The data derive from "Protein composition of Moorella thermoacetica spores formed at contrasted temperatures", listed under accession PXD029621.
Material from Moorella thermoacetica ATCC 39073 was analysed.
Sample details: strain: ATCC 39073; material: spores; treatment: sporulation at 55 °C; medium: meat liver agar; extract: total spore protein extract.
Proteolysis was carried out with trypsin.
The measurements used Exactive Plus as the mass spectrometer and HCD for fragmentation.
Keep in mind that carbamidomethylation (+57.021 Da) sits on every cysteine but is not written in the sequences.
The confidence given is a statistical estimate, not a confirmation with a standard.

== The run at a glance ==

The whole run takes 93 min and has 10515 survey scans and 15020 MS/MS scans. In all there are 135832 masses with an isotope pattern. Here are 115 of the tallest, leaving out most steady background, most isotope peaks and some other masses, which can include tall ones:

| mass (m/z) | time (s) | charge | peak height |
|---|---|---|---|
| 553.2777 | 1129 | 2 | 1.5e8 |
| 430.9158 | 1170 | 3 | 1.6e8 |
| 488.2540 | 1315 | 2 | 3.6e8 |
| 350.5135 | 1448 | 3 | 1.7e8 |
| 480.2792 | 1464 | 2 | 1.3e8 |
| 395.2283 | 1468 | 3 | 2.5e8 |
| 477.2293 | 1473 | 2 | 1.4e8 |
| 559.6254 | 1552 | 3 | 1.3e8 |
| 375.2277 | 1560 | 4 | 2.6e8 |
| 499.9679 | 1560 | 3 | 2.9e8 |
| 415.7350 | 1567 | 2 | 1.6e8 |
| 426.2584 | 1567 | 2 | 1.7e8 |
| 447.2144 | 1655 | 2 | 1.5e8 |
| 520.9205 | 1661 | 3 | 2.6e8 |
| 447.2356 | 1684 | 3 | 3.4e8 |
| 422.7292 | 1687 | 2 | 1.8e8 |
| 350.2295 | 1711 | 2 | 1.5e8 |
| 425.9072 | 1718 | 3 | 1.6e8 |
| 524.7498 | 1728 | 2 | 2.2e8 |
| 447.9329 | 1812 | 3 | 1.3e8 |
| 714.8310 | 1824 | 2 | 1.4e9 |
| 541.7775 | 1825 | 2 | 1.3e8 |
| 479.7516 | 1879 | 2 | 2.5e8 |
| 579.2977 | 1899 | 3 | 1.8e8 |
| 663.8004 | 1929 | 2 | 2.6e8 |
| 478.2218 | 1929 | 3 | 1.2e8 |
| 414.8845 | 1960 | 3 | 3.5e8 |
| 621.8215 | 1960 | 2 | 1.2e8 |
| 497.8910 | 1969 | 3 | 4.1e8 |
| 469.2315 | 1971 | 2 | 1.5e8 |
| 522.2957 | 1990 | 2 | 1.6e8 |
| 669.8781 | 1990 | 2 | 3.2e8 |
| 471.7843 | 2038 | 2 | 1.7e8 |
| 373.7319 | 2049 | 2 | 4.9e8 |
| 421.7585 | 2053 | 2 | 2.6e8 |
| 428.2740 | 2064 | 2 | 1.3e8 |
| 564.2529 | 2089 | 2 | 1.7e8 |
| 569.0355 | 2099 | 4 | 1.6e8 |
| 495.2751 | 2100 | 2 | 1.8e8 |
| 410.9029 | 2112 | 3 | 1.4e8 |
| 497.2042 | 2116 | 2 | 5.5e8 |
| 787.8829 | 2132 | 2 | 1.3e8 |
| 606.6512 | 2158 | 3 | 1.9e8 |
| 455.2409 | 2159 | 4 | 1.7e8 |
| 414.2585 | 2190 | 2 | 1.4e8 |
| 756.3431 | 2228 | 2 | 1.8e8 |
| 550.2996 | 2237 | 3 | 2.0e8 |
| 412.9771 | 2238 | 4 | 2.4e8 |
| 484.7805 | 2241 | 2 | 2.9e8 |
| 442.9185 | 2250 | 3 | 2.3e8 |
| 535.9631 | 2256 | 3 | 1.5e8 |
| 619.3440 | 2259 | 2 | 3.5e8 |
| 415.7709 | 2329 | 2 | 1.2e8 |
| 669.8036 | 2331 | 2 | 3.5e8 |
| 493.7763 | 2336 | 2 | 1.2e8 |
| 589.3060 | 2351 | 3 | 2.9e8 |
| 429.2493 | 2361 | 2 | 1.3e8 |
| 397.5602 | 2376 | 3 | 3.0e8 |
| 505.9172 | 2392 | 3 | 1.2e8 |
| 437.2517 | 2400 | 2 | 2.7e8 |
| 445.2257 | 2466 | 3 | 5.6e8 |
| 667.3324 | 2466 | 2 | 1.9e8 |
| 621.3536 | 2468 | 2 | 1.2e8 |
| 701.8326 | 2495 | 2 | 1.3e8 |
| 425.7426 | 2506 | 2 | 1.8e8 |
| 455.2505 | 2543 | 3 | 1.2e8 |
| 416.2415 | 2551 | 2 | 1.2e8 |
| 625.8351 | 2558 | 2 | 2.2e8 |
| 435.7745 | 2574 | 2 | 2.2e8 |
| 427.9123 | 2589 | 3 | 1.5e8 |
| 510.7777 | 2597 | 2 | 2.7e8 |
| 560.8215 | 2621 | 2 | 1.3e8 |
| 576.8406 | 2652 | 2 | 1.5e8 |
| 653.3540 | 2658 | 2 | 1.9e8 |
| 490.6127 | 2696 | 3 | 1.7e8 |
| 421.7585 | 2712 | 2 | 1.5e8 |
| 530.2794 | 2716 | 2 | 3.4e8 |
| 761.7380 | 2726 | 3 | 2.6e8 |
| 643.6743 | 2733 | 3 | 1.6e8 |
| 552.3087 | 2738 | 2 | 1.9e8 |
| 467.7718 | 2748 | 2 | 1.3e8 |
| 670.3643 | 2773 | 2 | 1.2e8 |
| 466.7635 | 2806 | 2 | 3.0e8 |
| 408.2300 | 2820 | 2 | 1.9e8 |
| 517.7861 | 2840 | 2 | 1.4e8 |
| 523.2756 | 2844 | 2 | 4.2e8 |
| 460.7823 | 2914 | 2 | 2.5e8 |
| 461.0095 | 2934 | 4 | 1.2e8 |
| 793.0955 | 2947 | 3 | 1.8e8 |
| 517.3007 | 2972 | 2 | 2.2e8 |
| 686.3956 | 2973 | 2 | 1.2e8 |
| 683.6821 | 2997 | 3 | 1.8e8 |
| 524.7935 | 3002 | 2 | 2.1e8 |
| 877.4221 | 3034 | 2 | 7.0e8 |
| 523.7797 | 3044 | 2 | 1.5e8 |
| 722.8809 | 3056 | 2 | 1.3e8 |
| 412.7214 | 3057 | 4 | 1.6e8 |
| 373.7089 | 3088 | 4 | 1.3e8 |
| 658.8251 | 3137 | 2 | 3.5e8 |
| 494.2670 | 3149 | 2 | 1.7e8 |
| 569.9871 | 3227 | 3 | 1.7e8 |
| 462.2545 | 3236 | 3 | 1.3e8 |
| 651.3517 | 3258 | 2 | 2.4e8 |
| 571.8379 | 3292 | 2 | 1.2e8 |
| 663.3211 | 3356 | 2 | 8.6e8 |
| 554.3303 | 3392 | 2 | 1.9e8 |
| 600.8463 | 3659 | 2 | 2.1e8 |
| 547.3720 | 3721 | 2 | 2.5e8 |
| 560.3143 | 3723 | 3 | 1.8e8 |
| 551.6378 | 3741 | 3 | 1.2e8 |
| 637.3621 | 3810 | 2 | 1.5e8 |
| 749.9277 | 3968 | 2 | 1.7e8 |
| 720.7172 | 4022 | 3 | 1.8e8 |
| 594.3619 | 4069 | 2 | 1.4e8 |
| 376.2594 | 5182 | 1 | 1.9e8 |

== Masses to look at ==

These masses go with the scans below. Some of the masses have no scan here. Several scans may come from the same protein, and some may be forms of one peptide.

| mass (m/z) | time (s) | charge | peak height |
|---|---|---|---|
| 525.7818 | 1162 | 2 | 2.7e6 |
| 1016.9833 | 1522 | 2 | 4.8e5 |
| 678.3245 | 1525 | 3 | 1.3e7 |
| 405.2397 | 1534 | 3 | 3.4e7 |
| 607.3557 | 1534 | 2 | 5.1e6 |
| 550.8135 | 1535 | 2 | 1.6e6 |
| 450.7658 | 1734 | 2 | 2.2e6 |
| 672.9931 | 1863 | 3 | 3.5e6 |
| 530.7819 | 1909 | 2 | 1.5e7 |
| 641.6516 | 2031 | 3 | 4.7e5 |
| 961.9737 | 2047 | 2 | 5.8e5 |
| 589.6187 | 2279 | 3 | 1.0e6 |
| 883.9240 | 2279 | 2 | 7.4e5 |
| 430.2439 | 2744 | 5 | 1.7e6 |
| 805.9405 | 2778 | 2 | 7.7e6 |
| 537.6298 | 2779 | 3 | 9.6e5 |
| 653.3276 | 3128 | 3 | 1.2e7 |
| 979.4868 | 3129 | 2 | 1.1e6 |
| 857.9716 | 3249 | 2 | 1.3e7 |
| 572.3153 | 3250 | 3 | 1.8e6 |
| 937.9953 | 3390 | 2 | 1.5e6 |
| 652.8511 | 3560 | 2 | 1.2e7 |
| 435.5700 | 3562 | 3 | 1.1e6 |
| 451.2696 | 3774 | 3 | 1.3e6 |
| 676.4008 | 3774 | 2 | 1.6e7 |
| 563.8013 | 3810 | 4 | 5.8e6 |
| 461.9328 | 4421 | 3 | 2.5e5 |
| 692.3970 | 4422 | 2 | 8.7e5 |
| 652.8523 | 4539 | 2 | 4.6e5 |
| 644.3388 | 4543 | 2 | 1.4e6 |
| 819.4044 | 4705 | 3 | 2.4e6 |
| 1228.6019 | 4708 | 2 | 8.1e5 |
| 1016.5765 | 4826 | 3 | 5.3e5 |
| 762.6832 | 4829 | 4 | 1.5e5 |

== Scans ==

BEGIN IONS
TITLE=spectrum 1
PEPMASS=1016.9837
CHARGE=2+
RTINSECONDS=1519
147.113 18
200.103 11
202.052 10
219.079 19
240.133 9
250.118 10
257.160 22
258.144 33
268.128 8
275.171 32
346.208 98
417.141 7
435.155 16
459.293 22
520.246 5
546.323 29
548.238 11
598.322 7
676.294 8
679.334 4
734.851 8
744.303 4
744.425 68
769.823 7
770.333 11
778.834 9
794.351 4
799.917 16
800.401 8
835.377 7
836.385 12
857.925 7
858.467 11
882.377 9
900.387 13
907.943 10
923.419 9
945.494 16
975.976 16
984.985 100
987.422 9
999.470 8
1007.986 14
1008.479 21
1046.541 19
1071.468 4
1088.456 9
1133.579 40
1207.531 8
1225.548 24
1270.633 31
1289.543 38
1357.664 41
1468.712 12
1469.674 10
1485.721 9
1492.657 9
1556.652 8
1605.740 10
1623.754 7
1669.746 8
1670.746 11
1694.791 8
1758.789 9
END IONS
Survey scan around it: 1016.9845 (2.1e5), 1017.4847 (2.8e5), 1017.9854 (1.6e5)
Peptide call: AM(+15.99)TDLQSHSTSNPTSIAQK, probability 99%
Source protein: Aminotransferase (Moth_1490, Q2RIE0)
Interpreted peaks: 147.113 -> y1 | 275.171 -> y2 | 346.208 -> y3 | 459.293 -> y4 | 546.323 -> y5 | 744.425 -> y7 | 858.467 -> y8 | 945.494 -> y9 | 1046.541 -> y10 | 1133.579 -> y11 | 1270.633 -> y12 | 1357.664 -> y13 | 679.334 -> y13^2 | 1485.721 -> y14 | 799.917 -> y15^2 | 907.943 -> y17^2 | 219.079 -> b2 | 435.155 -> b4 | 548.238 -> b5 | 676.294 -> b6 | 900.387 -> b8 | 987.422 -> b9 | 1088.456 -> b10 | 1289.543 -> b12 | 1758.789 -> b17 | 257.160 -> y2-18 | 258.144 -> y2-17 | 1468.712 -> y14-17 | 734.851 -> y14-17^2 | 417.141 -> b4-18 | 836.385 -> b8-64 | 882.377 -> b8-18 | 923.419 -> b9-64 | 1225.548 -> b12-64 | 1556.652 -> b15-18 | 778.834 -> b15-18^2 | 1623.754 -> b16-64 | 1669.746 -> b16-18 | 1670.746 -> b16-17 | 835.377 -> b16-18^2 | 1694.791 -> b17-64 | 520.246 -> a5 | 984.985 -> precursor-64^2 | 1007.986 -> precursor-18^2 | 1008.479 -> precursor-17^2 | 200.103 -> internal-AQ | 598.322 -> internal-PTSIAQ

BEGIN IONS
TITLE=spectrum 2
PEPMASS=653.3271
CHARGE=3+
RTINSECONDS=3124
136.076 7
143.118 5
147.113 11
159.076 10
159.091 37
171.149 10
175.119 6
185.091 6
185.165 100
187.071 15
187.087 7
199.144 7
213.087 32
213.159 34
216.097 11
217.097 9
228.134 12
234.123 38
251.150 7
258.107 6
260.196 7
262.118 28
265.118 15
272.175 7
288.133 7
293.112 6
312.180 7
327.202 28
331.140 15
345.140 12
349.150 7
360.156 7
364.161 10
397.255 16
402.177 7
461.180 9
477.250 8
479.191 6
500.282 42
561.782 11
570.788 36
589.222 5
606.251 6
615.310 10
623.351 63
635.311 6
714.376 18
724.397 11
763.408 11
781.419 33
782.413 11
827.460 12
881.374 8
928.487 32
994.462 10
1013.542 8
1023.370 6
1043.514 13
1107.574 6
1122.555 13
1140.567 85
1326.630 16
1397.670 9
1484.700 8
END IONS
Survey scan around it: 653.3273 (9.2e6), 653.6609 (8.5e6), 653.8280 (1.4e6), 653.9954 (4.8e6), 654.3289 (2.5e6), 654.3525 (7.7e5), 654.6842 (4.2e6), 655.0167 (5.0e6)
Peptide call: VINFSAGEPDFGTPEHIK, probability 99%
Source protein: Aminotransferase (Moth_1490, Q2RIE0)
Interpreted peaks: 147.113 -> y1 | 260.196 -> y2 | 397.255 -> y3 | 623.351 -> y5 | 312.180 -> y5^2 | 724.397 -> y6 | 781.419 -> y7 | 928.487 -> y8 | 1043.514 -> y9 | 1140.567 -> y10 | 570.788 -> y10^2 | 635.311 -> y11^2 | 1326.630 -> y12 | 1397.670 -> y13 | 1484.700 -> y14 | 213.159 -> b2 | 327.202 -> b3 | 763.408 -> y7-18 | 1122.555 -> y10-18 | 561.782 -> y10-18^2 | 615.310 -> b6-17 | 185.165 -> a2 | 159.076 -> internal-SA | 185.091 -> internal-PD-28 | 187.071 -> internal-GE | 213.087 -> internal-PD | 216.097 -> internal-SAG | 228.134 -> internal-IN | 234.123 -> internal-NF-28 | 251.150 -> internal-HI | 258.107 -> internal-AGE | 262.118 -> internal-NF | 331.140 -> internal-NFS-18 | 345.140 -> internal-SAGE | 349.150 -> internal-NFS | 360.156 -> internal-PDF | 364.161 -> internal-PEH

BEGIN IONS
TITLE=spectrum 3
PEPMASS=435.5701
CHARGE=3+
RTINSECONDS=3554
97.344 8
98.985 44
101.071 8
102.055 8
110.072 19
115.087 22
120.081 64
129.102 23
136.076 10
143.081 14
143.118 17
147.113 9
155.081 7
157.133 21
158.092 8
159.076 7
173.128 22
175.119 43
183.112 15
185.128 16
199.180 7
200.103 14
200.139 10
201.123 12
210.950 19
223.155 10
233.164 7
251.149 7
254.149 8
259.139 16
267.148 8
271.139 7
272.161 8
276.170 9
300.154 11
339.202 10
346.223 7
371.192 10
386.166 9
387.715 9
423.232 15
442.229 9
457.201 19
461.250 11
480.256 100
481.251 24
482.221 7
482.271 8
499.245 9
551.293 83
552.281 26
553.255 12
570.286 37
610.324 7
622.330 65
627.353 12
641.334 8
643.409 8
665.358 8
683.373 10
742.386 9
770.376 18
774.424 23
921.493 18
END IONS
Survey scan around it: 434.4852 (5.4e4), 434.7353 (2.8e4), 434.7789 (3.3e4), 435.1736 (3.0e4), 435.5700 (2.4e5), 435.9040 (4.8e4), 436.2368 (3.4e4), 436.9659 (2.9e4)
Peptide call: QAAIDALAAGFTR, probability 99%
Source protein: Aminotransferase (Moth_1490, Q2RIE0)
Interpreted peaks: 175.119 -> y1 | 276.170 -> y2 | 423.232 -> y3 | 480.256 -> y4 | 551.293 -> y5 | 622.330 -> y6 | 200.103 -> b2 | 271.139 -> b3 | 499.245 -> b5 | 570.286 -> b6 | 683.373 -> b7 | 158.092 -> y1-17 | 259.139 -> y2-17 | 267.148 -> y5-18^2 | 482.221 -> b5-17 | 552.281 -> b6-18 | 553.255 -> b6-17 | 665.358 -> b7-18 | 101.071 -> a1 | 115.087 -> internal-AA-28 | 143.081 -> internal-AA | 157.133 -> internal-AI-28 | 185.128 -> internal-AI | 300.154 -> internal-AID | 371.192 -> internal-AAID | 120.081 -> immonium F

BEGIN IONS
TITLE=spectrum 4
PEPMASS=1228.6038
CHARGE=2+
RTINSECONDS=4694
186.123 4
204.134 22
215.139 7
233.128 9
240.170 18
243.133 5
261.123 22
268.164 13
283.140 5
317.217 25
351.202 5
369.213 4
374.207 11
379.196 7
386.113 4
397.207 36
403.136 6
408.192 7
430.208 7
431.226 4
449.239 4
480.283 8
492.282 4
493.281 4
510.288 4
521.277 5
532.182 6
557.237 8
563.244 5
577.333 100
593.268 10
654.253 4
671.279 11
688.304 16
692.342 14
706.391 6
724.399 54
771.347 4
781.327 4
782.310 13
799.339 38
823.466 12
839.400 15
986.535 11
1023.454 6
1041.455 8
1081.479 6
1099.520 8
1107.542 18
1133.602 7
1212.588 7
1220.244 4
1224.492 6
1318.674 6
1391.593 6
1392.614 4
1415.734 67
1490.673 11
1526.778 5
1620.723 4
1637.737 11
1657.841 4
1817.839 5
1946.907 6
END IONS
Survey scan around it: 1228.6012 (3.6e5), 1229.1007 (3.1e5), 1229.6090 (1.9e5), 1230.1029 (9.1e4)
Peptide call: ELPGIECNQPGGAFYVFPYIGK, probability 99%
Source protein: Aminotransferase (Moth_1490, Q2RIE0)
Interpreted peaks: 204.134 -> y2 | 317.217 -> y3 | 480.283 -> y4 | 577.333 -> y5 | 724.399 -> y6 | 823.466 -> y7 | 986.535 -> y8 | 1133.602 -> y9 | 1318.674 -> y12 | 1415.734 -> y13 | 1657.841 -> y15 | 1817.839 -> y16 | 1946.907 -> y17 | 1107.542 -> y20^2 | 243.133 -> b2 | 397.207 -> b4 | 510.288 -> b5 | 1041.455 -> b9 | 186.123 -> y2-18 | 1526.778 -> y14-17 | 379.196 -> b4-18 | 492.282 -> b5-18 | 1023.454 -> b9-18 | 215.139 -> a2 | 369.213 -> a4 | 233.128 -> internal-PY-28 | 261.123 -> internal-PY | 268.164 -> internal-LPG | 283.140 -> internal-QPG | 374.207 -> internal-PYI | 403.136 -> internal-CNQ | 408.192 -> internal-FPY | 430.208 -> internal-PGGAF | 431.226 -> internal-PYIG | 521.277 -> internal-FPYI | 532.182 -> internal-ECNQ | 557.237 -> internal-PGIEC | 593.268 -> internal-PGGAFY | 671.279 -> internal-PGIECN

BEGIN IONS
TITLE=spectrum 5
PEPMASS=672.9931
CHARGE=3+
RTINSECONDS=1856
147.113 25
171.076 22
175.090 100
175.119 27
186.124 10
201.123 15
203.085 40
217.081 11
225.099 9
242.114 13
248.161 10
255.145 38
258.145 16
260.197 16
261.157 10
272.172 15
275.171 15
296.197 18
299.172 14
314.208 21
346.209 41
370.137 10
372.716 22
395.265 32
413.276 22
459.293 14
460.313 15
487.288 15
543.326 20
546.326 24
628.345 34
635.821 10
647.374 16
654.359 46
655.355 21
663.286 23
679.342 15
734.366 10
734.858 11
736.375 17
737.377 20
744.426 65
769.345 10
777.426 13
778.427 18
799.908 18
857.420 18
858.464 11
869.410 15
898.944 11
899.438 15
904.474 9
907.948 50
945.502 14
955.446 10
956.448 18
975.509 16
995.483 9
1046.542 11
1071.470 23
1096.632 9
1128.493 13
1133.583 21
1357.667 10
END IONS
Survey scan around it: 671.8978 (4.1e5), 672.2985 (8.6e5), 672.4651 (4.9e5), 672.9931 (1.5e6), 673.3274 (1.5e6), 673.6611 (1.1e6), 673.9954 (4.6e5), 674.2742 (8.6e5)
Relative to scan 1, the neutral mass is about 16.00 Da lighter. The peaks in common include that scan's y8, y9, y10, y11, y13, y13^2, y15^2 and y17^2. Moved by the same mass: scan 1's b2 to 203.085.
Peptide call: AMTDLQSHSTSNPTSIAQK, probability 99%
Source protein: Aminotransferase (Moth_1490, Q2RIE0)
Interpreted peaks: 147.113 -> y1 | 275.171 -> y2 | 346.209 -> y3 | 459.293 -> y4 | 546.326 -> y5 | 647.374 -> y6 | 744.426 -> y7 | 372.716 -> y7^2 | 858.464 -> y8 | 945.502 -> y9 | 1046.542 -> y10 | 1133.583 -> y11 | 635.821 -> y12^2 | 1357.667 -> y13 | 679.342 -> y13^2 | 799.908 -> y15^2 | 857.420 -> y16^2 | 907.948 -> y17^2 | 203.085 -> b2 | 258.145 -> y2-17 | 734.366 -> y14-18^2 | 734.858 -> y14-17^2 | 898.944 -> y17-18^2 | 899.438 -> y17-17^2 | 175.090 -> a2 | 201.123 -> internal-SI | 217.081 -> internal-TD | 225.099 -> internal-SH

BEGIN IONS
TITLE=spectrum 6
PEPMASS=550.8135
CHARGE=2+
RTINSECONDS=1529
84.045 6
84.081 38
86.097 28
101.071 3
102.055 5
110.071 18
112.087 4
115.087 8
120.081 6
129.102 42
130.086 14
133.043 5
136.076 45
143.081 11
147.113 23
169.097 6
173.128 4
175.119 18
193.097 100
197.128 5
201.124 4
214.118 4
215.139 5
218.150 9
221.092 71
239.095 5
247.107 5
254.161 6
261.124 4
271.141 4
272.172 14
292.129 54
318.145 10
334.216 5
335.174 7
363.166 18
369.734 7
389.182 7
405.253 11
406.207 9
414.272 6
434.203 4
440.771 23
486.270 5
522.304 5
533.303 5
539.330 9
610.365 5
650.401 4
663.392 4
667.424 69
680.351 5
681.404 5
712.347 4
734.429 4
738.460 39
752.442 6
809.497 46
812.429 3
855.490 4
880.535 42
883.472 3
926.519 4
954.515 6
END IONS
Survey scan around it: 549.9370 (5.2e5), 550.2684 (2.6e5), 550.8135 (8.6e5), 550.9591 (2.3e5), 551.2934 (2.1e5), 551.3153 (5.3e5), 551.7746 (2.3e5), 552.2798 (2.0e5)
Peptide call: GYAAAPRPVAK, probability 99%
Source protein: Aminotransferase (Moth_1490, Q2RIE0)
Interpreted peaks: 147.113 -> y1 | 218.150 -> y2 | 414.272 -> y4 | 667.424 -> y6 | 334.216 -> y6^2 | 738.460 -> y7 | 369.734 -> y7^2 | 809.497 -> y8 | 405.253 -> y8^2 | 880.535 -> y9 | 440.771 -> y9^2 | 522.304 -> y10^2 | 221.092 -> b2 | 292.129 -> b3 | 363.166 -> b4 | 434.203 -> b5 | 883.472 -> b9 | 954.515 -> b10 | 129.102 -> y1-18 | 130.086 -> y1-17 | 201.124 -> y2-17 | 650.401 -> y6-17 | 335.174 -> b7-18^2 | 193.097 -> a2 | 406.207 -> a5 | 926.519 -> a10 | 115.087 -> internal-AA-28 | 143.081 -> internal-AA | 169.097 -> internal-AP | 197.128 -> internal-PV | 214.118 -> internal-AAA | 254.161 -> internal-PR | 84.081 -> immonium K-17 | 112.087 -> immonium R-17 | 136.076 -> immonium Y

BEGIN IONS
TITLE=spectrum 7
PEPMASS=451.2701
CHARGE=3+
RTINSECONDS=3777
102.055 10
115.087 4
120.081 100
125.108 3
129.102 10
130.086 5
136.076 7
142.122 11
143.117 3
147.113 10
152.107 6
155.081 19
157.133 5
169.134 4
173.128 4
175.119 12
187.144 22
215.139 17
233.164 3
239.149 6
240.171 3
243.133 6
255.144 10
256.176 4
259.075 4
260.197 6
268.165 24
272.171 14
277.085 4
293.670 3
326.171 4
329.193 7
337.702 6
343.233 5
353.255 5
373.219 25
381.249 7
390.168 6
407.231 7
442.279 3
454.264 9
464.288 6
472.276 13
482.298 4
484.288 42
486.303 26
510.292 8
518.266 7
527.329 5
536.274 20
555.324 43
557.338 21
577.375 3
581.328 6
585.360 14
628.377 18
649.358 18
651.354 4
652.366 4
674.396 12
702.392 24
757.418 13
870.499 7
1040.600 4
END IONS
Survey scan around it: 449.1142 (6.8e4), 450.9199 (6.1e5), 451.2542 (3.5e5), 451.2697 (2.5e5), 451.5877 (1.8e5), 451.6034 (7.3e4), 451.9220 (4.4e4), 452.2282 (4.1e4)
Peptide call: LTPGLLEAAITPR, probability 99%
Source protein: Aminotransferase (Moth_1490, Q2RIE0)
Interpreted peaks: 175.119 -> y1 | 272.171 -> y2 | 373.219 -> y3 | 486.303 -> y4 | 557.338 -> y5 | 628.377 -> y6 | 757.418 -> y7 | 870.499 -> y8 | 1040.600 -> y10 | 215.139 -> b2 | 482.298 -> b5 | 255.144 -> y2-17 | 464.288 -> b5-18 | 577.375 -> b6-18 | 187.144 -> a2 | 268.165 -> internal-PGL | 381.249 -> internal-PGLL | 510.292 -> internal-PGLLE | 581.328 -> internal-PGLLEA | 102.055 -> immonium E
Likely interfering peptide: VRIDAFLEM(+15.99)IK, charge 3, m/z 450.92; its peaks: 147.113 -> y1 | 256.176 -> b2 | 260.197 -> y2 | 407.231 -> y3 | 484.288 -> b4 | 536.274 -> y4 | 555.324 -> b5 | 649.358 -> y5 | 702.392 -> b6

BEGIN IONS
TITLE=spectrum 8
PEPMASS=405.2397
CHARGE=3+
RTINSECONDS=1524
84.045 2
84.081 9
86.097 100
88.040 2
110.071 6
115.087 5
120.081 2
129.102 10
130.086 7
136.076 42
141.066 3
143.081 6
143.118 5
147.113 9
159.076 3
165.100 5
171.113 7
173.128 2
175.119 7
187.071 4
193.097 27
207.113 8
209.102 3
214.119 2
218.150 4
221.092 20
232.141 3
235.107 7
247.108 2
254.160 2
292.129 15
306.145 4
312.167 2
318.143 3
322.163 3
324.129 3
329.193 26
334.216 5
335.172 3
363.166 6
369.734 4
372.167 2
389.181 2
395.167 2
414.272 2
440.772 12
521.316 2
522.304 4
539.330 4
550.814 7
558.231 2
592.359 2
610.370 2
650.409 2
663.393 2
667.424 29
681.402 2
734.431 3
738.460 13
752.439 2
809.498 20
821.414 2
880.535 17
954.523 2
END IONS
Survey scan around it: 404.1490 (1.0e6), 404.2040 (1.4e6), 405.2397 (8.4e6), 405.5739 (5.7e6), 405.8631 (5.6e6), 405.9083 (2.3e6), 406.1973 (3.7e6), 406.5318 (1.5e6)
Relative to scan 6, the neutral mass is about 113.08 Da heavier. The two peak together, so the shorter may have broken off the longer in the ion source. Recurring here: scan 6's y6, y6^2, y7, y7^2, y8, y9, y9^2 and y10^2.
Peptide call: IGYAAAPRPVAK, probability 99%
Source protein: Aminotransferase (Moth_1490, Q2RIE0)
Interpreted peaks: 147.113 -> y1 | 218.150 -> y2 | 414.272 -> y4 | 667.424 -> y6 | 334.216 -> y6^2 | 738.460 -> y7 | 369.734 -> y7^2 | 809.498 -> y8 | 880.535 -> y9 | 440.772 -> y9^2 | 522.304 -> y10^2 | 550.814 -> y11^2 | 171.113 -> b2 | 129.102 -> y1-18 | 130.086 -> y1-17 | 143.118 -> a2 | 115.087 -> internal-AA-28 | 143.081 -> internal-AA | 193.097 -> internal-GY-28 | 207.113 -> internal-YA-28 | 214.119 -> internal-AAA | 221.092 -> internal-GY | 235.107 -> internal-YA | 254.160 -> internal-PR | 292.129 -> internal-GYA | 306.145 -> internal-YAA | 363.166 -> internal-GYAA | 521.316 -> internal-PRPVA | 84.081 -> immonium K-17 | 86.097 -> immonium L/I | 136.076 -> immonium Y
Likely interfering peptide: ADAHYLTDPGR, charge 3, m/z 405.86; its peaks: 175.119 -> y1 | 187.071 -> b2 | 232.141 -> y2 | 329.193 -> y3 | 395.167 -> b4 | 558.231 -> b5 | 821.414 -> y7

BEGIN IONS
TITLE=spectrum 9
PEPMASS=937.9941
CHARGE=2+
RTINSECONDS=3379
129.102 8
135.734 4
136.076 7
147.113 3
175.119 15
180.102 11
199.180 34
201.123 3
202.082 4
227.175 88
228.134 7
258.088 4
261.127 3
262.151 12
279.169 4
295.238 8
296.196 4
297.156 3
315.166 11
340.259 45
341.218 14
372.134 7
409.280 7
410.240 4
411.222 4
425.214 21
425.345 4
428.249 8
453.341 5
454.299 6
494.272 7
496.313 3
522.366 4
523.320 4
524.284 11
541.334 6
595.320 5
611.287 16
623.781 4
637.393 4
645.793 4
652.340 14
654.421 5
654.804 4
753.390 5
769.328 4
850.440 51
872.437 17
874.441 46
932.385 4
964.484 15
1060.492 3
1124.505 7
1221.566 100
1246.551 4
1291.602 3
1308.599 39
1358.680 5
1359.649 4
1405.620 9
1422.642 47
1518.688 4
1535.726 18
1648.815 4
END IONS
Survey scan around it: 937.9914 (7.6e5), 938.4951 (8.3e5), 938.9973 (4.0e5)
Peptide call: LLILNSPCNPTGAVYSR, probability 99%
Source protein: Aminotransferase (Moth_1490, Q2RIE0)
Interpreted peaks: 175.119 -> y1 | 262.151 -> y2 | 425.214 -> y3 | 524.284 -> y4 | 595.320 -> y5 | 652.340 -> y6 | 753.390 -> y7 | 850.440 -> y8 | 964.484 -> y9 | 1124.505 -> y10 | 1221.566 -> y11 | 611.287 -> y11^2 | 1308.599 -> y12 | 654.804 -> y12^2 | 1422.642 -> y13 | 1535.726 -> y14 | 1648.815 -> y15 | 227.175 -> b2 | 340.259 -> b3 | 453.341 -> b4 | 654.421 -> b6 | 645.793 -> y12-18^2 | 1405.620 -> y13-17 | 1518.688 -> y14-17 | 872.437 -> y16-18^2 | 637.393 -> b6-17 | 199.180 -> a2 | 425.345 -> a4 | 202.082 -> internal-NS | 228.134 -> internal-LN | 258.088 -> internal-PC | 297.156 -> internal-LNS-18 | 315.166 -> internal-LNS | 341.218 -> internal-ILN | 372.134 -> internal-PCN | 428.249 -> internal-ILNS | 454.299 -> internal-LILN | 136.076 -> immonium Y

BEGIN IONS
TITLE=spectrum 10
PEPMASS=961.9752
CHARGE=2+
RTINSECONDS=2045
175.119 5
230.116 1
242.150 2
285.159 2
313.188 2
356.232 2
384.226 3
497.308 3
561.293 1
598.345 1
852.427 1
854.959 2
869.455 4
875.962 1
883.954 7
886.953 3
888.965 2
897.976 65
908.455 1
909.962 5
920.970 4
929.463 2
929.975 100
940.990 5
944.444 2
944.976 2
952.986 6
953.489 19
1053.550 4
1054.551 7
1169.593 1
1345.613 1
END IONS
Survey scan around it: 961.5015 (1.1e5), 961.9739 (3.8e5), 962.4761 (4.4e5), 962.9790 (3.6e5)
Peptide call: AAVAALTGSQEAVEM(+15.99)M(+15.99)RR, probability 90%
Source protein: Aminotransferase (Moth_1490, Q2RIE0)
Interpreted peaks: 175.119 -> y1 | 242.150 -> b3 | 313.188 -> b4 | 384.226 -> b5 | 497.308 -> b6 | 561.293 -> y4-64 | 356.232 -> a5 | 929.975 -> precursor-64^2

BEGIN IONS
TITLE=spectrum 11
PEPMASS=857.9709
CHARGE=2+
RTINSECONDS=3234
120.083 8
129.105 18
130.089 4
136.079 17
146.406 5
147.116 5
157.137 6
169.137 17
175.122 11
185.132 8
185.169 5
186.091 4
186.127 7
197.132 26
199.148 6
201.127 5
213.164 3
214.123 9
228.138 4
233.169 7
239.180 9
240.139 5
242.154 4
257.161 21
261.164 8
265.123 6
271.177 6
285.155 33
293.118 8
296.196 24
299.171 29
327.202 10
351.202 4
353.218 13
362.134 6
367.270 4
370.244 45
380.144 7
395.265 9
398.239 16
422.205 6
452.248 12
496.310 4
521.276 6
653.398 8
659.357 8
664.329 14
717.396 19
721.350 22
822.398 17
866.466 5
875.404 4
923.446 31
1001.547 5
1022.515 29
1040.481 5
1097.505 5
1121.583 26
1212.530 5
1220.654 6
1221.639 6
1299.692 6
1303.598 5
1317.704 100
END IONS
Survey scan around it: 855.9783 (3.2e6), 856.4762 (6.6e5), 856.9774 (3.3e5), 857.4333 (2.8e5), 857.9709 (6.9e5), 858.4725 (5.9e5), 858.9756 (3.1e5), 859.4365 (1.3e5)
Peptide call: LAGGVPVVVTTGPDTGFK, probability 99%
Source protein: Aminotransferase (Moth_1490, Q2RIE0)
Interpreted peaks: 351.202 -> y3 | 452.248 -> y4 | 664.329 -> y6 | 721.350 -> y7 | 822.398 -> y8 | 923.446 -> y9 | 1022.515 -> y10 | 1121.583 -> y11 | 1220.654 -> y12 | 1317.704 -> y13 | 659.357 -> y13^2 | 299.171 -> b4 | 398.239 -> b5 | 1299.692 -> y13-18 | 271.177 -> a4 | 370.244 -> a5 | 285.155 -> internal-AGGV | 296.196 -> internal-VPV | 353.218 -> internal-GVPV | 395.265 -> internal-VPVV | 496.310 -> internal-PVVVT

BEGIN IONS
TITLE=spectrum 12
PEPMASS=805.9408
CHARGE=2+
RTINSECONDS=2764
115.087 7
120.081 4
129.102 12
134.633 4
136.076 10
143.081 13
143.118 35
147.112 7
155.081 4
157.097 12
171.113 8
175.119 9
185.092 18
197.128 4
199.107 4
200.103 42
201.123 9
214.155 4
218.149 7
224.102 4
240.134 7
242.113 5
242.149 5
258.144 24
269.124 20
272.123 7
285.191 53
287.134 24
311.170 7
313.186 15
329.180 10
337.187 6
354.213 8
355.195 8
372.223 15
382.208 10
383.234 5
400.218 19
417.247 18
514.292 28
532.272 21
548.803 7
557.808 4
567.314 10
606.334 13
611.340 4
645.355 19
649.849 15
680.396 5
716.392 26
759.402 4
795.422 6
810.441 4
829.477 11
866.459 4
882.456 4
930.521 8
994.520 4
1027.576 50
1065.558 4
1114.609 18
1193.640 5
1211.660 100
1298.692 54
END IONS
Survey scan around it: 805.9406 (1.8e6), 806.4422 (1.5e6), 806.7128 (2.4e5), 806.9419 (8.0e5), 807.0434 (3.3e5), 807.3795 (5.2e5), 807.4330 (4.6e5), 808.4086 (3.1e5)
Peptide call: AAGISPSPTLAIDAQAK, probability 99%
Source protein: Aminotransferase (Moth_1490, Q2RIE0)
Interpreted peaks: 147.112 -> y1 | 218.149 -> y2 | 417.247 -> y4 | 532.272 -> y5 | 645.355 -> y6 | 716.392 -> y7 | 829.477 -> y8 | 930.521 -> y9 | 1027.576 -> y10 | 514.292 -> y10^2 | 1114.609 -> y11 | 557.808 -> y11^2 | 1211.660 -> y12 | 606.334 -> y12^2 | 1298.692 -> y13 | 649.849 -> y13^2 | 143.081 -> b2 | 200.103 -> b3 | 313.186 -> b4 | 400.218 -> b5 | 129.102 -> y1-18 | 201.123 -> y2-17 | 329.180 -> y3-17 | 548.803 -> y11-18^2 | 1193.640 -> y12-18 | 382.208 -> b5-18 | 115.087 -> a2 | 285.191 -> a4 | 372.223 -> a5 | 143.118 -> internal-GI-28 | 157.097 -> internal-SP-28 | 171.113 -> internal-GI | 185.092 -> internal-SP | 199.107 -> internal-PT | 240.134 -> internal-GIS-18 | 242.149 -> internal-AGI | 258.144 -> internal-GIS | 272.123 -> internal-SPS | 355.195 -> internal-GISP | 567.314 -> internal-PSPTLA | 611.340 -> internal-PTLAID

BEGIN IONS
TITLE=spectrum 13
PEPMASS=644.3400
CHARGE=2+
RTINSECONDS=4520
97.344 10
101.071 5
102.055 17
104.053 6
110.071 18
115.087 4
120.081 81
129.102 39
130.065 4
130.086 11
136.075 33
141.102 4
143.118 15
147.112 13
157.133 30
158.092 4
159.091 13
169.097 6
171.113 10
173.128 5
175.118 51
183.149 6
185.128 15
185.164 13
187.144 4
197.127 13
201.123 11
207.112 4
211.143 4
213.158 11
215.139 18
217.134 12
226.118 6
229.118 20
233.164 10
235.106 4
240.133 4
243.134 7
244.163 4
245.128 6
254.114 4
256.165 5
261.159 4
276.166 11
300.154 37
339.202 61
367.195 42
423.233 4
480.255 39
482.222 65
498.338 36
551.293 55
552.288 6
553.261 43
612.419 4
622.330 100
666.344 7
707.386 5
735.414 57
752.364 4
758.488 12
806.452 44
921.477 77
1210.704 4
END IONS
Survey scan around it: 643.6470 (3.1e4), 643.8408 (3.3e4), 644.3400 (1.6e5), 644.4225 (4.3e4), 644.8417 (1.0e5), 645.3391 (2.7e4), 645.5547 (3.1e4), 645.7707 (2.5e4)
Compared with scan 3, this peptide measures about 17.02 Da lighter. Shared peaks include that scan's y1, y2, y3, y4, y5 and y6. Shifted by that mass: that scan's b3 to 254.114, b5 to 482.222, b6 to 553.261, b7 to 666.344.
Peptide call: (-17.03)-QAAIDALAAGFTR, probability 99%
Source protein: Aminotransferase (Moth_1490, Q2RIE0)
Interpreted peaks: 175.118 -> y1 | 276.166 -> y2 | 423.233 -> y3 | 480.255 -> y4 | 551.293 -> y5 | 622.330 -> y6 | 735.414 -> y7 | 806.452 -> y8 | 921.477 -> y9 | 254.114 -> b3 | 367.195 -> b4 | 482.222 -> b5 | 553.261 -> b6 | 666.344 -> b7 | 158.092 -> y1-17 | 226.118 -> a3 | 339.202 -> a4 | 157.133 -> internal-AI-28 | 185.128 -> internal-AI | 201.123 -> internal-ID-28 | 229.118 -> internal-ID | 256.165 -> internal-AAI | 300.154 -> internal-AID | 101.071 -> immonium Q | 120.081 -> immonium F

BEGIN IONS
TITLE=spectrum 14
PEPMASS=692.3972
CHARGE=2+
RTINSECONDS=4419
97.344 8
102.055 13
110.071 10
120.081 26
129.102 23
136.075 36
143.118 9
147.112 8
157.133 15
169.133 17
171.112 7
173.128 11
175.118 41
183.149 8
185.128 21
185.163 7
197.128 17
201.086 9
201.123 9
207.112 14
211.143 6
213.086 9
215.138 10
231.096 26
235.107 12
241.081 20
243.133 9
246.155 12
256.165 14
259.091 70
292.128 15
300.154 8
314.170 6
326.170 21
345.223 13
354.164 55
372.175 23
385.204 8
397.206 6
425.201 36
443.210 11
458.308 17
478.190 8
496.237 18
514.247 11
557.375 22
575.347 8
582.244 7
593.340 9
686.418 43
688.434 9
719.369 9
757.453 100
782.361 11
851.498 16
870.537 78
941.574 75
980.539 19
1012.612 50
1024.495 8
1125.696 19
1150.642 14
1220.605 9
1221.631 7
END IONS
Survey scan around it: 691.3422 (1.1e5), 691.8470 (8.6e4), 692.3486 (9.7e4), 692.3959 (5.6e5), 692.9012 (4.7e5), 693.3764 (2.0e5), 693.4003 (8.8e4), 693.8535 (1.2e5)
Peptide call: EELAALAEVIVAR, probability 99%
Source protein: Aminotransferase (Moth_1490, Q2RIE0)
Interpreted peaks: 175.118 -> y1 | 246.155 -> y2 | 345.223 -> y3 | 458.308 -> y4 | 557.375 -> y5 | 686.418 -> y6 | 757.453 -> y7 | 870.537 -> y8 | 941.574 -> y9 | 1012.612 -> y10 | 1125.696 -> y11 | 259.091 -> b2 | 372.175 -> b3 | 443.210 -> b4 | 514.247 -> b5 | 241.081 -> b2-18 | 354.164 -> b3-18 | 425.201 -> b4-18 | 496.237 -> b5-18 | 102.055 -> a1 | 231.096 -> a2 | 143.118 -> internal-VA-28 | 157.133 -> internal-LA-28 | 171.112 -> internal-VA | 185.128 -> internal-LA | 201.086 -> internal-AE | 215.138 -> internal-EL-28 | 243.133 -> internal-EL | 256.165 -> internal-LAA | 300.154 -> internal-AEV | 314.170 -> internal-ELA | 385.204 -> internal-ELAA
Likely interfering peptide: YAGLEYITSLVR, charge 2, m/z 692.88; its peaks: 235.107 -> b2 | 292.128 -> b3 | 575.347 -> y5 | 688.434 -> y6 | 851.498 -> y7 | 980.539 -> y8 | 1150.642 -> y10

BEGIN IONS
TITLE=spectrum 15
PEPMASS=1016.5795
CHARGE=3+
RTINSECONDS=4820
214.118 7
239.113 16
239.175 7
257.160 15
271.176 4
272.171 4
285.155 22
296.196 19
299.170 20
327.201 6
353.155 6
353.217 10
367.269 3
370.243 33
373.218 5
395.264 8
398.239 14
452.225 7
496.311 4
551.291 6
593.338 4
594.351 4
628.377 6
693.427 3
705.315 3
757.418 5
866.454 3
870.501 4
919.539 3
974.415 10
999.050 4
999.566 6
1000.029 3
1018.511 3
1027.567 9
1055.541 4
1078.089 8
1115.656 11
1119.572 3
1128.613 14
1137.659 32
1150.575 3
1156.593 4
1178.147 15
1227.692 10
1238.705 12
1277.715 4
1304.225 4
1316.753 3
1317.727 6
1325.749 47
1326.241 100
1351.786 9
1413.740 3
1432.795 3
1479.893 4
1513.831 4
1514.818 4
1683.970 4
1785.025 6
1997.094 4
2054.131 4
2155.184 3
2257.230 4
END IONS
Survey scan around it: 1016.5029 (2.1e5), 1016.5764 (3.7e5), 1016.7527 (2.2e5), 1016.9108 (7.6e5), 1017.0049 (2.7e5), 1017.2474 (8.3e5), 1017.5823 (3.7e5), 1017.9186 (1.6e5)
Relative to scan 11, the neutral mass is about 1332.79 Da heavier. Recurring here: scan 11's b4 and b5. Moved by the same mass: scan 11's y3 to 1683.970 (y16 here), y4 to 1785.025 (y17 here), y6 to 1997.094 (y19 here), y7 to 2054.131 (y20 here), y8 to 2155.184 (y21 here).
Peptide call: LAGGVPVVVTTGPDTGFKLTPGLLEAAITPR, probability 99%
Source protein: Aminotransferase (Moth_1490, Q2RIE0)
Interpreted peaks: 272.171 -> y2 | 373.218 -> y3 | 628.377 -> y6 | 757.418 -> y7 | 870.501 -> y8 | 1137.659 -> y11 | 1238.705 -> y12 | 1351.786 -> y13 | 1479.893 -> y14 | 1683.970 -> y16 | 1785.025 -> y17 | 1997.094 -> y19 | 999.050 -> y19^2 | 2054.131 -> y20 | 1027.567 -> y20^2 | 2155.184 -> y21 | 1078.089 -> y21^2 | 1128.613 -> y22^2 | 1178.147 -> y23^2 | 1227.692 -> y24^2 | 1325.749 -> y26^2 | 299.170 -> b4 | 398.239 -> b5 | 693.427 -> b8 | 271.176 -> a4 | 370.243 -> a5 | 214.118 -> internal-GGV | 285.155 -> internal-AGGV | 296.196 -> internal-VPV | 353.217 -> internal-GVPV | 395.264 -> internal-VPVV | 496.311 -> internal-PVVVT | 1326.241 -> y26^2 iso1

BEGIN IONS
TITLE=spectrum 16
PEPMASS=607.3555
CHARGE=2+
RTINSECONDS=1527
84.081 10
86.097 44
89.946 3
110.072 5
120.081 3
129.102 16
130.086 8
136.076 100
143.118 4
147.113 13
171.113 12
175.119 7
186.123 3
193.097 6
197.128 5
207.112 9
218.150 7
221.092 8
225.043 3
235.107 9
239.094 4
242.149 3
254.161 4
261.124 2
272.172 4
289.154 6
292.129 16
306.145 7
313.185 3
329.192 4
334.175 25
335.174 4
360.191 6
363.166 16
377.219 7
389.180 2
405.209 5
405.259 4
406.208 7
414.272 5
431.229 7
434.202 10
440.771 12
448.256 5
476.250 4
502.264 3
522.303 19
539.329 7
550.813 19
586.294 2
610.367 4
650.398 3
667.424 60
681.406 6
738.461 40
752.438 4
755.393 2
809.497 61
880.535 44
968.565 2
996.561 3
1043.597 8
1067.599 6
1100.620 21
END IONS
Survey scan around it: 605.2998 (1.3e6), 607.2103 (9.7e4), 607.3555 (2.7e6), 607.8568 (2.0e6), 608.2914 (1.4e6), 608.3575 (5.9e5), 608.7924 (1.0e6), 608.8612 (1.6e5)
The same neutral mass as scan 8, in a different charge state and at about the same time. The peaks in common include scan 8's y4, y6, y7, y8, y9, y9^2, y10^2 and y11^2.
Peptide call: IGYAAAPRPVAK, probability 99%
Source protein: Aminotransferase (Moth_1490, Q2RIE0)
Interpreted peaks: 147.113 -> y1 | 218.150 -> y2 | 414.272 -> y4 | 667.424 -> y6 | 738.461 -> y7 | 809.497 -> y8 | 880.535 -> y9 | 440.771 -> y9^2 | 1043.597 -> y10 | 522.303 -> y10^2 | 1100.620 -> y11 | 550.813 -> y11^2 | 171.113 -> b2 | 334.175 -> b3 | 405.209 -> b4 | 476.250 -> b5 | 996.561 -> b10 | 1067.599 -> b11 | 129.102 -> y1-18 | 130.086 -> y1-17 | 650.398 -> y6-17 | 143.118 -> a2 | 377.219 -> a4 | 448.256 -> a5 | 968.565 -> a10 | 193.097 -> internal-GY-28 | 197.128 -> internal-PV | 207.112 -> internal-YA-28 | 221.092 -> internal-GY | 235.107 -> internal-YA | 254.161 -> internal-PR | 292.129 -> internal-GYA | 306.145 -> internal-YAA | 363.166 -> internal-GYAA | 84.081 -> immonium K-17 | 86.097 -> immonium L/I | 136.076 -> immonium Y

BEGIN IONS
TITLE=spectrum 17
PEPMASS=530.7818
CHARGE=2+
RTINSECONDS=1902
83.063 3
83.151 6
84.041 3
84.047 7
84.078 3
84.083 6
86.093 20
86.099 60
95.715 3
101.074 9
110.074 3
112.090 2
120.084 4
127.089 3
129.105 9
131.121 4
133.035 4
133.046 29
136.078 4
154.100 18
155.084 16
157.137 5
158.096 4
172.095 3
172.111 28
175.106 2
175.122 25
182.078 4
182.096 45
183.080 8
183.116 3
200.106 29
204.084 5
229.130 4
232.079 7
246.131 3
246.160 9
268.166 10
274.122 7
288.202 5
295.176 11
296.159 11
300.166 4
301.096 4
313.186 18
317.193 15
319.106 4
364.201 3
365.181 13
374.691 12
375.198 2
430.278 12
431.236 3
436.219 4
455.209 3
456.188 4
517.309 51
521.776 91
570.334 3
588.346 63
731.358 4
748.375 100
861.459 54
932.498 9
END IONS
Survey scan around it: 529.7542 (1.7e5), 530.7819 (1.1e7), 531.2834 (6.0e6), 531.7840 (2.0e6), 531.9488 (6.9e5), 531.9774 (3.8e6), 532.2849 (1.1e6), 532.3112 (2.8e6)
Peptide call: QAICASLAAR, probability 99%
Source protein: Aminotransferase (Moth_1490, Q2RIE0)
Interpreted peaks: 246.160 -> y2 | 317.193 -> y3 | 430.278 -> y4 | 517.309 -> y5 | 588.346 -> y6 | 748.375 -> y7 | 374.691 -> y7^2 | 861.459 -> y8 | 431.236 -> y8^2 | 932.498 -> y9 | 200.106 -> b2 | 313.186 -> b3 | 158.096 -> y1-17 | 229.130 -> y2-17 | 300.166 -> y3-17 | 570.334 -> y6-18 | 731.358 -> y7-17 | 183.080 -> b2-17 | 295.176 -> b3-18 | 296.159 -> b3-17 | 455.209 -> b4-18 | 456.188 -> b4-17 | 172.111 -> a2 | 521.776 -> precursor-18^2 | 274.122 -> internal-IC | 301.096 -> internal-CAS-18 | 319.106 -> internal-CAS

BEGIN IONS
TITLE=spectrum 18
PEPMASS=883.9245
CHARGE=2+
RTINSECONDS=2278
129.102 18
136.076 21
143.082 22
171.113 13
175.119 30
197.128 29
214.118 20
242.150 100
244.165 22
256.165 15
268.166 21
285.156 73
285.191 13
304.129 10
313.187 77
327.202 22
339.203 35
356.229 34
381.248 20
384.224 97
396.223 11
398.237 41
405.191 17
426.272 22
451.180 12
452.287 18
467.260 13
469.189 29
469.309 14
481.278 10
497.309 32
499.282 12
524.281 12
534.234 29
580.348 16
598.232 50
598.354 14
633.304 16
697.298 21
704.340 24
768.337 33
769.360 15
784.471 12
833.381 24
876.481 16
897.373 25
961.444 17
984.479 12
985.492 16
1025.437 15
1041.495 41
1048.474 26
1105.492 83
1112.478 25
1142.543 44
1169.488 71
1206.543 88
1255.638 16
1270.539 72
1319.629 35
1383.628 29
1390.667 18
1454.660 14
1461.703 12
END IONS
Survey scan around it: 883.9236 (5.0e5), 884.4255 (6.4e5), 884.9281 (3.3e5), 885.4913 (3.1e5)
Compared with scan 10, the neutral mass is about 156.10 Da lighter. Recurring here: scan 10's b3, b4, b5, b6 and y1.
Peptide call: AAVAALTGSQEAVEM(+15.99)M(+15.99)R, probability 99%
Source protein: Aminotransferase (Moth_1490, Q2RIE0)
Interpreted peaks: 175.119 -> y1 | 469.189 -> y3 | 598.232 -> y4 | 697.298 -> y5 | 768.337 -> y6 | 897.373 -> y7 | 1025.437 -> y8 | 1112.478 -> y9 | 1169.488 -> y10 | 1270.539 -> y11 | 1383.628 -> y12 | 1454.660 -> y13 | 143.082 -> b2 | 242.150 -> b3 | 313.187 -> b4 | 384.224 -> b5 | 497.309 -> b6 | 598.354 -> b7 | 405.191 -> y3-64 | 451.180 -> y3-18 | 534.234 -> y4-64 | 633.304 -> y5-64 | 704.340 -> y6-64 | 833.381 -> y7-64 | 961.444 -> y8-64 | 1048.474 -> y9-64 | 1105.492 -> y10-64 | 1206.543 -> y11-64 | 1319.629 -> y12-64 | 1390.667 -> y13-64 | 1461.703 -> y14-64 | 580.348 -> b7-18 | 285.191 -> a4 | 356.229 -> a5 | 171.113 -> internal-AV | 256.165 -> internal-AAL

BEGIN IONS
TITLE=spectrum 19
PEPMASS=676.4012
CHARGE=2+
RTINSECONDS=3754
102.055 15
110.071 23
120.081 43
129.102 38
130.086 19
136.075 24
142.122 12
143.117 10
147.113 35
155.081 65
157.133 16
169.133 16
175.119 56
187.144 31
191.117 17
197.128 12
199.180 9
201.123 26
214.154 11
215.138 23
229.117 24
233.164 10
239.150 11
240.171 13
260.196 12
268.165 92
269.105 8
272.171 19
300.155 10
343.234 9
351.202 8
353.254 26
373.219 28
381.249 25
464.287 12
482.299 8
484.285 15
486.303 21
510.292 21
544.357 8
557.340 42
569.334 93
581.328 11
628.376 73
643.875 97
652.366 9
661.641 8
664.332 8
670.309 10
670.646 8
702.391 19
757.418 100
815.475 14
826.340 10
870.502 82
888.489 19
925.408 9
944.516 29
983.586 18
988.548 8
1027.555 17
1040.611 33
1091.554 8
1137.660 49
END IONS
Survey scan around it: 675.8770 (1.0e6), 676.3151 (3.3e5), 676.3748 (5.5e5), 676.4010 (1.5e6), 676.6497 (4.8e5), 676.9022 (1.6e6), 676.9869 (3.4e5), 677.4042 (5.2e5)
The same neutral mass as scan 7, at another charge and at about the same time. Shared peaks include that scan's y2, y3, y4, y5, y6, y7, y8 and y10.
Peptide call: LTPGLLEAAITPR, probability 99%
Source protein: Aminotransferase (Moth_1490, Q2RIE0)
Interpreted peaks: 175.119 -> y1 | 272.171 -> y2 | 373.219 -> y3 | 486.303 -> y4 | 557.340 -> y5 | 628.376 -> y6 | 757.418 -> y7 | 870.502 -> y8 | 983.586 -> y9 | 1040.611 -> y10 | 1137.660 -> y11 | 569.334 -> y11^2 | 215.138 -> b2 | 482.299 -> b5 | 197.128 -> b2-18 | 351.202 -> b4-18 | 464.287 -> b5-18 | 187.144 -> a2 | 155.081 -> internal-PG | 268.165 -> internal-PGL | 381.249 -> internal-PGLL | 510.292 -> internal-PGLLE | 581.328 -> internal-PGLLEA | 102.055 -> immonium E

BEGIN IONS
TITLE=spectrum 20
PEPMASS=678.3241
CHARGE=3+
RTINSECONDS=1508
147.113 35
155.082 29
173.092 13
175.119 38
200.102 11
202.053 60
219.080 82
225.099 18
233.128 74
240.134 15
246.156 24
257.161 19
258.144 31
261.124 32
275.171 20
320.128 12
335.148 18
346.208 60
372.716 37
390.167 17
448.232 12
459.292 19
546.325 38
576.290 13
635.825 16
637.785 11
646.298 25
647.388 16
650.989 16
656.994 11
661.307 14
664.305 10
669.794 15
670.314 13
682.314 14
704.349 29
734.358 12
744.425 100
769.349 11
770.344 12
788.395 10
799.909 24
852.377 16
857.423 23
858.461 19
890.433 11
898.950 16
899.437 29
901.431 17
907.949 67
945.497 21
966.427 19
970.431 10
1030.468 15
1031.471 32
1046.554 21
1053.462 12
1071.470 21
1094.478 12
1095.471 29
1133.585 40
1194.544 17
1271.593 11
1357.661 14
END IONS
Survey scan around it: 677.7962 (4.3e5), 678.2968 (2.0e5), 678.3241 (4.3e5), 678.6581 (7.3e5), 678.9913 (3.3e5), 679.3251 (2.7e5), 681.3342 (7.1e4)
Same neutral mass as scan 1, in a different charge state and at about the same time. The peaks in common include that scan's y7, y8, y9, y10, y11, y13, y15^2 and y17^2.
Peptide call: AM(+15.99)TDLQSHSTSNPTSIAQK, probability 99%
Source protein: Aminotransferase (Moth_1490, Q2RIE0)
Interpreted peaks: 147.113 -> y1 | 275.171 -> y2 | 346.208 -> y3 | 459.292 -> y4 | 546.325 -> y5 | 744.425 -> y7 | 372.716 -> y7^2 | 858.461 -> y8 | 945.497 -> y9 | 1046.554 -> y10 | 1133.585 -> y11 | 635.825 -> y12^2 | 1357.661 -> y13 | 799.909 -> y15^2 | 857.423 -> y16^2 | 907.949 -> y17^2 | 219.080 -> b2 | 320.128 -> b3 | 257.161 -> y2-18 | 258.144 -> y2-17 | 734.358 -> y14-18^2 | 898.950 -> y17-18^2 | 899.437 -> y17-17^2 | 155.082 -> b2-64 | 656.994 -> precursor-64^3 | 200.102 -> internal-AQ | 225.099 -> internal-SH

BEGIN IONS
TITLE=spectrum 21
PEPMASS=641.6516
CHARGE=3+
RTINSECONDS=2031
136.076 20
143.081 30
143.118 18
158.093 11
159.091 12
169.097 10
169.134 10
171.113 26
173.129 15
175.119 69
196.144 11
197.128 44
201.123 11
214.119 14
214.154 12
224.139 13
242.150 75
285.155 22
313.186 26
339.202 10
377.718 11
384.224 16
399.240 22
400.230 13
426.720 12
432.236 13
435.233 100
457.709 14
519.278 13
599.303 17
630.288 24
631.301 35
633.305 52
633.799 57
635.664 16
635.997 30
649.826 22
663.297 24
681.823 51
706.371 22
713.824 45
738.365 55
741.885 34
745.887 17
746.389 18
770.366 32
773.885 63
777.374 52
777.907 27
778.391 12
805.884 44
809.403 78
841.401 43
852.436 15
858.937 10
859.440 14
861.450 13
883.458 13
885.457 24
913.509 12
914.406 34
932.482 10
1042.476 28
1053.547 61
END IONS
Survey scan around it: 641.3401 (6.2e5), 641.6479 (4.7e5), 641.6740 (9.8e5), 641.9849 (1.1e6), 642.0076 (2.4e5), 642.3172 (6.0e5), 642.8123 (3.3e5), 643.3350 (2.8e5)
Same neutral mass as scan 10, at another charge and at about the same time. Shared peaks include that scan's b3, b4, b5 and y1.
Peptide call: AAVAALTGSQEAVEM(+15.99)M(+15.99)RR, probability 90%
Source protein: Aminotransferase (Moth_1490, Q2RIE0)
Interpreted peaks: 175.119 -> y1 | 663.297 -> y11^2 | 713.824 -> y12^2 | 770.366 -> y13^2 | 805.884 -> y14^2 | 841.401 -> y15^2 | 143.081 -> b2 | 242.150 -> b3 | 313.186 -> b4 | 384.224 -> b5 | 158.093 -> y1-17 | 631.301 -> y11-64^2 | 681.823 -> y12-64^2 | 738.365 -> y13-64^2 | 773.885 -> y14-64^2 | 809.403 -> y15-64^2 | 224.139 -> b3-18 | 214.154 -> a3

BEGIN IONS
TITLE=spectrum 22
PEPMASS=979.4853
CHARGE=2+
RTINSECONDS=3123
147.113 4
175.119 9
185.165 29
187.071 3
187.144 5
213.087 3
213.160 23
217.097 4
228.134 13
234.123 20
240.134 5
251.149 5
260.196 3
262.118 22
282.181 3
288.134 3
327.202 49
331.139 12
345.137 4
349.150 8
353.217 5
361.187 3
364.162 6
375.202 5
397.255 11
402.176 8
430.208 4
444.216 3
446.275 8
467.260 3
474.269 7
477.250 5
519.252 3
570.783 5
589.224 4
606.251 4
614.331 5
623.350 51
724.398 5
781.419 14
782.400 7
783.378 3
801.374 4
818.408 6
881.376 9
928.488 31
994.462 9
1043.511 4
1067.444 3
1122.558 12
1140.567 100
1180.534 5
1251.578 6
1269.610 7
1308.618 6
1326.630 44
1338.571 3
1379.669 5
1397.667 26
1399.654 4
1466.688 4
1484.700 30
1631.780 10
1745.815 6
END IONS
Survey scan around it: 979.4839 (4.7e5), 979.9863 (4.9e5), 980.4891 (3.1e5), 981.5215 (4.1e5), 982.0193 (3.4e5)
Same neutral mass as scan 2, at another charge and at about the same time. The peaks in common include scan 2's y7, y8, y9, y10, y10^2, y12, y13 and y14.
Peptide call: VINFSAGEPDFGTPEHIK, probability 99%
Source protein: Aminotransferase (Moth_1490, Q2RIE0)
Interpreted peaks: 147.113 -> y1 | 260.196 -> y2 | 397.255 -> y3 | 623.350 -> y5 | 724.398 -> y6 | 781.419 -> y7 | 928.488 -> y8 | 1043.511 -> y9 | 1140.567 -> y10 | 570.783 -> y10^2 | 1269.610 -> y11 | 1326.630 -> y12 | 1397.667 -> y13 | 1484.700 -> y14 | 1631.780 -> y15 | 1745.815 -> y16 | 213.160 -> b2 | 327.202 -> b3 | 474.269 -> b4 | 818.408 -> b8 | 1122.558 -> y10-18 | 1308.618 -> y12-18 | 1379.669 -> y13-18 | 1466.688 -> y14-18 | 614.331 -> b6-18 | 801.374 -> b8-17 | 185.165 -> a2 | 446.275 -> a4 | 187.071 -> internal-GE | 213.087 -> internal-PD | 228.134 -> internal-IN | 234.123 -> internal-NF-28 | 251.149 -> internal-HI | 262.118 -> internal-NF | 331.139 -> internal-NFS-18 | 349.150 -> internal-NFS | 364.162 -> internal-PEH | 375.202 -> internal-INF

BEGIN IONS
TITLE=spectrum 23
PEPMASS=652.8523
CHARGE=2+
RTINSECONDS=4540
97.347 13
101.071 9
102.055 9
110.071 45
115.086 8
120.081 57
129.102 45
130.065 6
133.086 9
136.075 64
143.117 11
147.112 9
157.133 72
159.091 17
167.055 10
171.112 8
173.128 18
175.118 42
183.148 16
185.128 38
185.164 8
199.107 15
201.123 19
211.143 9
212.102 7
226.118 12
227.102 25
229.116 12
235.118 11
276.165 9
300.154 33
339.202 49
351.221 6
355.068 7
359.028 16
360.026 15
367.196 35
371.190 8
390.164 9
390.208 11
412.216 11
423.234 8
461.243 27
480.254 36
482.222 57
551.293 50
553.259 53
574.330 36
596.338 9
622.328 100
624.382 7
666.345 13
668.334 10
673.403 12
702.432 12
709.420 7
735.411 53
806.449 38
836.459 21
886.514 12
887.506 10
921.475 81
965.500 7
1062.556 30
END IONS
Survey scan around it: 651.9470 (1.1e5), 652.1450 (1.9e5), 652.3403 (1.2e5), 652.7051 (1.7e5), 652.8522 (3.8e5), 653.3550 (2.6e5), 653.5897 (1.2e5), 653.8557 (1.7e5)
Same neutral mass as scan 3, at another charge, but 16 min later. Recurring here: that scan's y1, y2, y3, y4, y5 and y6.
Peptide call: QAAIDALAAGFTR, probability 99%
Source protein: Aminotransferase (Moth_1490, Q2RIE0)
Interpreted peaks: 175.118 -> y1 | 276.165 -> y2 | 423.234 -> y3 | 480.254 -> y4 | 551.293 -> y5 | 622.328 -> y6 | 735.411 -> y7 | 806.449 -> y8 | 921.475 -> y9 | 461.243 -> y9^2 | 367.196 -> b4-17 | 482.222 -> b5-17 | 553.259 -> b6-17 | 666.345 -> b7-17 | 101.071 -> a1 | 157.133 -> internal-AI-28 | 185.128 -> internal-AI | 201.123 -> internal-ID-28 | 229.116 -> internal-ID | 300.154 -> internal-AID | 371.190 -> internal-AAID | 120.081 -> immonium F

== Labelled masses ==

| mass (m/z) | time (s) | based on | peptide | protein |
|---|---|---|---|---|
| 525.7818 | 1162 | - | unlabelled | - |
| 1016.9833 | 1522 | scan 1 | AM(+15.99)TDLQSHSTSNPTSIAQK | Aminotransferase (Q2RIE0) |
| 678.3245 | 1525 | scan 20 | AM(+15.99)TDLQSHSTSNPTSIAQK | Aminotransferase (Q2RIE0) |
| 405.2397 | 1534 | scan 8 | IGYAAAPRPVAK | Aminotransferase (Q2RIE0) |
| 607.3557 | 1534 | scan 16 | IGYAAAPRPVAK | Aminotransferase (Q2RIE0) |
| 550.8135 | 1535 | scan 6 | GYAAAPRPVAK | Aminotransferase (Q2RIE0) |
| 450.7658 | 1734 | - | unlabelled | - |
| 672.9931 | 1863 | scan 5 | AMTDLQSHSTSNPTSIAQK | Aminotransferase (Q2RIE0) |
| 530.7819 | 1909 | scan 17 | QAICASLAAR | Aminotransferase (Q2RIE0) |
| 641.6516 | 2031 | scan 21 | AAVAALTGSQEAVEM(+15.99)M(+15.99)RR | Aminotransferase (Q2RIE0) |
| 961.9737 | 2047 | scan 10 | AAVAALTGSQEAVEM(+15.99)M(+15.99)RR | Aminotransferase (Q2RIE0) |
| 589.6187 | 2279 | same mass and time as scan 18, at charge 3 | AAVAALTGSQEAVEM(+15.99)M(+15.99)R | Aminotransferase (Q2RIE0) |
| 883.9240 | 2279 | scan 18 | AAVAALTGSQEAVEM(+15.99)M(+15.99)R | Aminotransferase (Q2RIE0) |
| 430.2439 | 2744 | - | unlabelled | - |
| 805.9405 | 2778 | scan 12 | AAGISPSPTLAIDAQAK | Aminotransferase (Q2RIE0) |
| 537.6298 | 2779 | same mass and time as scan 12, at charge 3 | AAGISPSPTLAIDAQAK | Aminotransferase (Q2RIE0) |
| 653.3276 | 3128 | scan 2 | VINFSAGEPDFGTPEHIK | Aminotransferase (Q2RIE0) |
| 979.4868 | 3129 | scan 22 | VINFSAGEPDFGTPEHIK | Aminotransferase (Q2RIE0) |
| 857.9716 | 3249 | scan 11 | LAGGVPVVVTTGPDTGFK | Aminotransferase (Q2RIE0) |
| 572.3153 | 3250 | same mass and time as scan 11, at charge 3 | LAGGVPVVVTTGPDTGFK | Aminotransferase (Q2RIE0) |
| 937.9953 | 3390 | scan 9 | LLILNSPCNPTGAVYSR | Aminotransferase (Q2RIE0) |
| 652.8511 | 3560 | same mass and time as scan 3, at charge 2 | QAAIDALAAGFTR | Aminotransferase (Q2RIE0) |
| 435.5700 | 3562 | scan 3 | QAAIDALAAGFTR | Aminotransferase (Q2RIE0) |
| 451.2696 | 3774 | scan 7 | LTPGLLEAAITPR | Aminotransferase (Q2RIE0) |
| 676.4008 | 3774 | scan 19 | LTPGLLEAAITPR | Aminotransferase (Q2RIE0) |
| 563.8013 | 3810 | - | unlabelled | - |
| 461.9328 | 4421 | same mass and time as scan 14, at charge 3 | EELAALAEVIVAR | Aminotransferase (Q2RIE0) |
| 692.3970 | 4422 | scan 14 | EELAALAEVIVAR | Aminotransferase (Q2RIE0) |
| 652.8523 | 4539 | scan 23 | QAAIDALAAGFTR | Aminotransferase (Q2RIE0) |
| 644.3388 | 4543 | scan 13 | (-17.03)-QAAIDALAAGFTR | Aminotransferase (Q2RIE0) |
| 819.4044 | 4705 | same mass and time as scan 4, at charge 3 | ELPGIECNQPGGAFYVFPYIGK | Aminotransferase (Q2RIE0) |
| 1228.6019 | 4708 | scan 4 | ELPGIECNQPGGAFYVFPYIGK | Aminotransferase (Q2RIE0) |
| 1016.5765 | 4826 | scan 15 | LAGGVPVVVTTGPDTGFKLTPGLLEAAITPR | Aminotransferase (Q2RIE0) |
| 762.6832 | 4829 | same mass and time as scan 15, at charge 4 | LAGGVPVVVTTGPDTGFKLTPGLLEAAITPR | Aminotransferase (Q2RIE0) |

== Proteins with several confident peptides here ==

- Scans 1, 2, 3, 4, 5, 6, 7, 8, 9, 10, 11, 12, 13, 14, 15, 16, 17, 18, 19, 20, 21, 22 and 23: 15 peptides of Aminotransferase (Moth_1490, Q2RIE0). These scans cover residues 7-23, 32-62, 74-83, 132-162, 165-194, 245-293 and 308-329 of its 396 residues.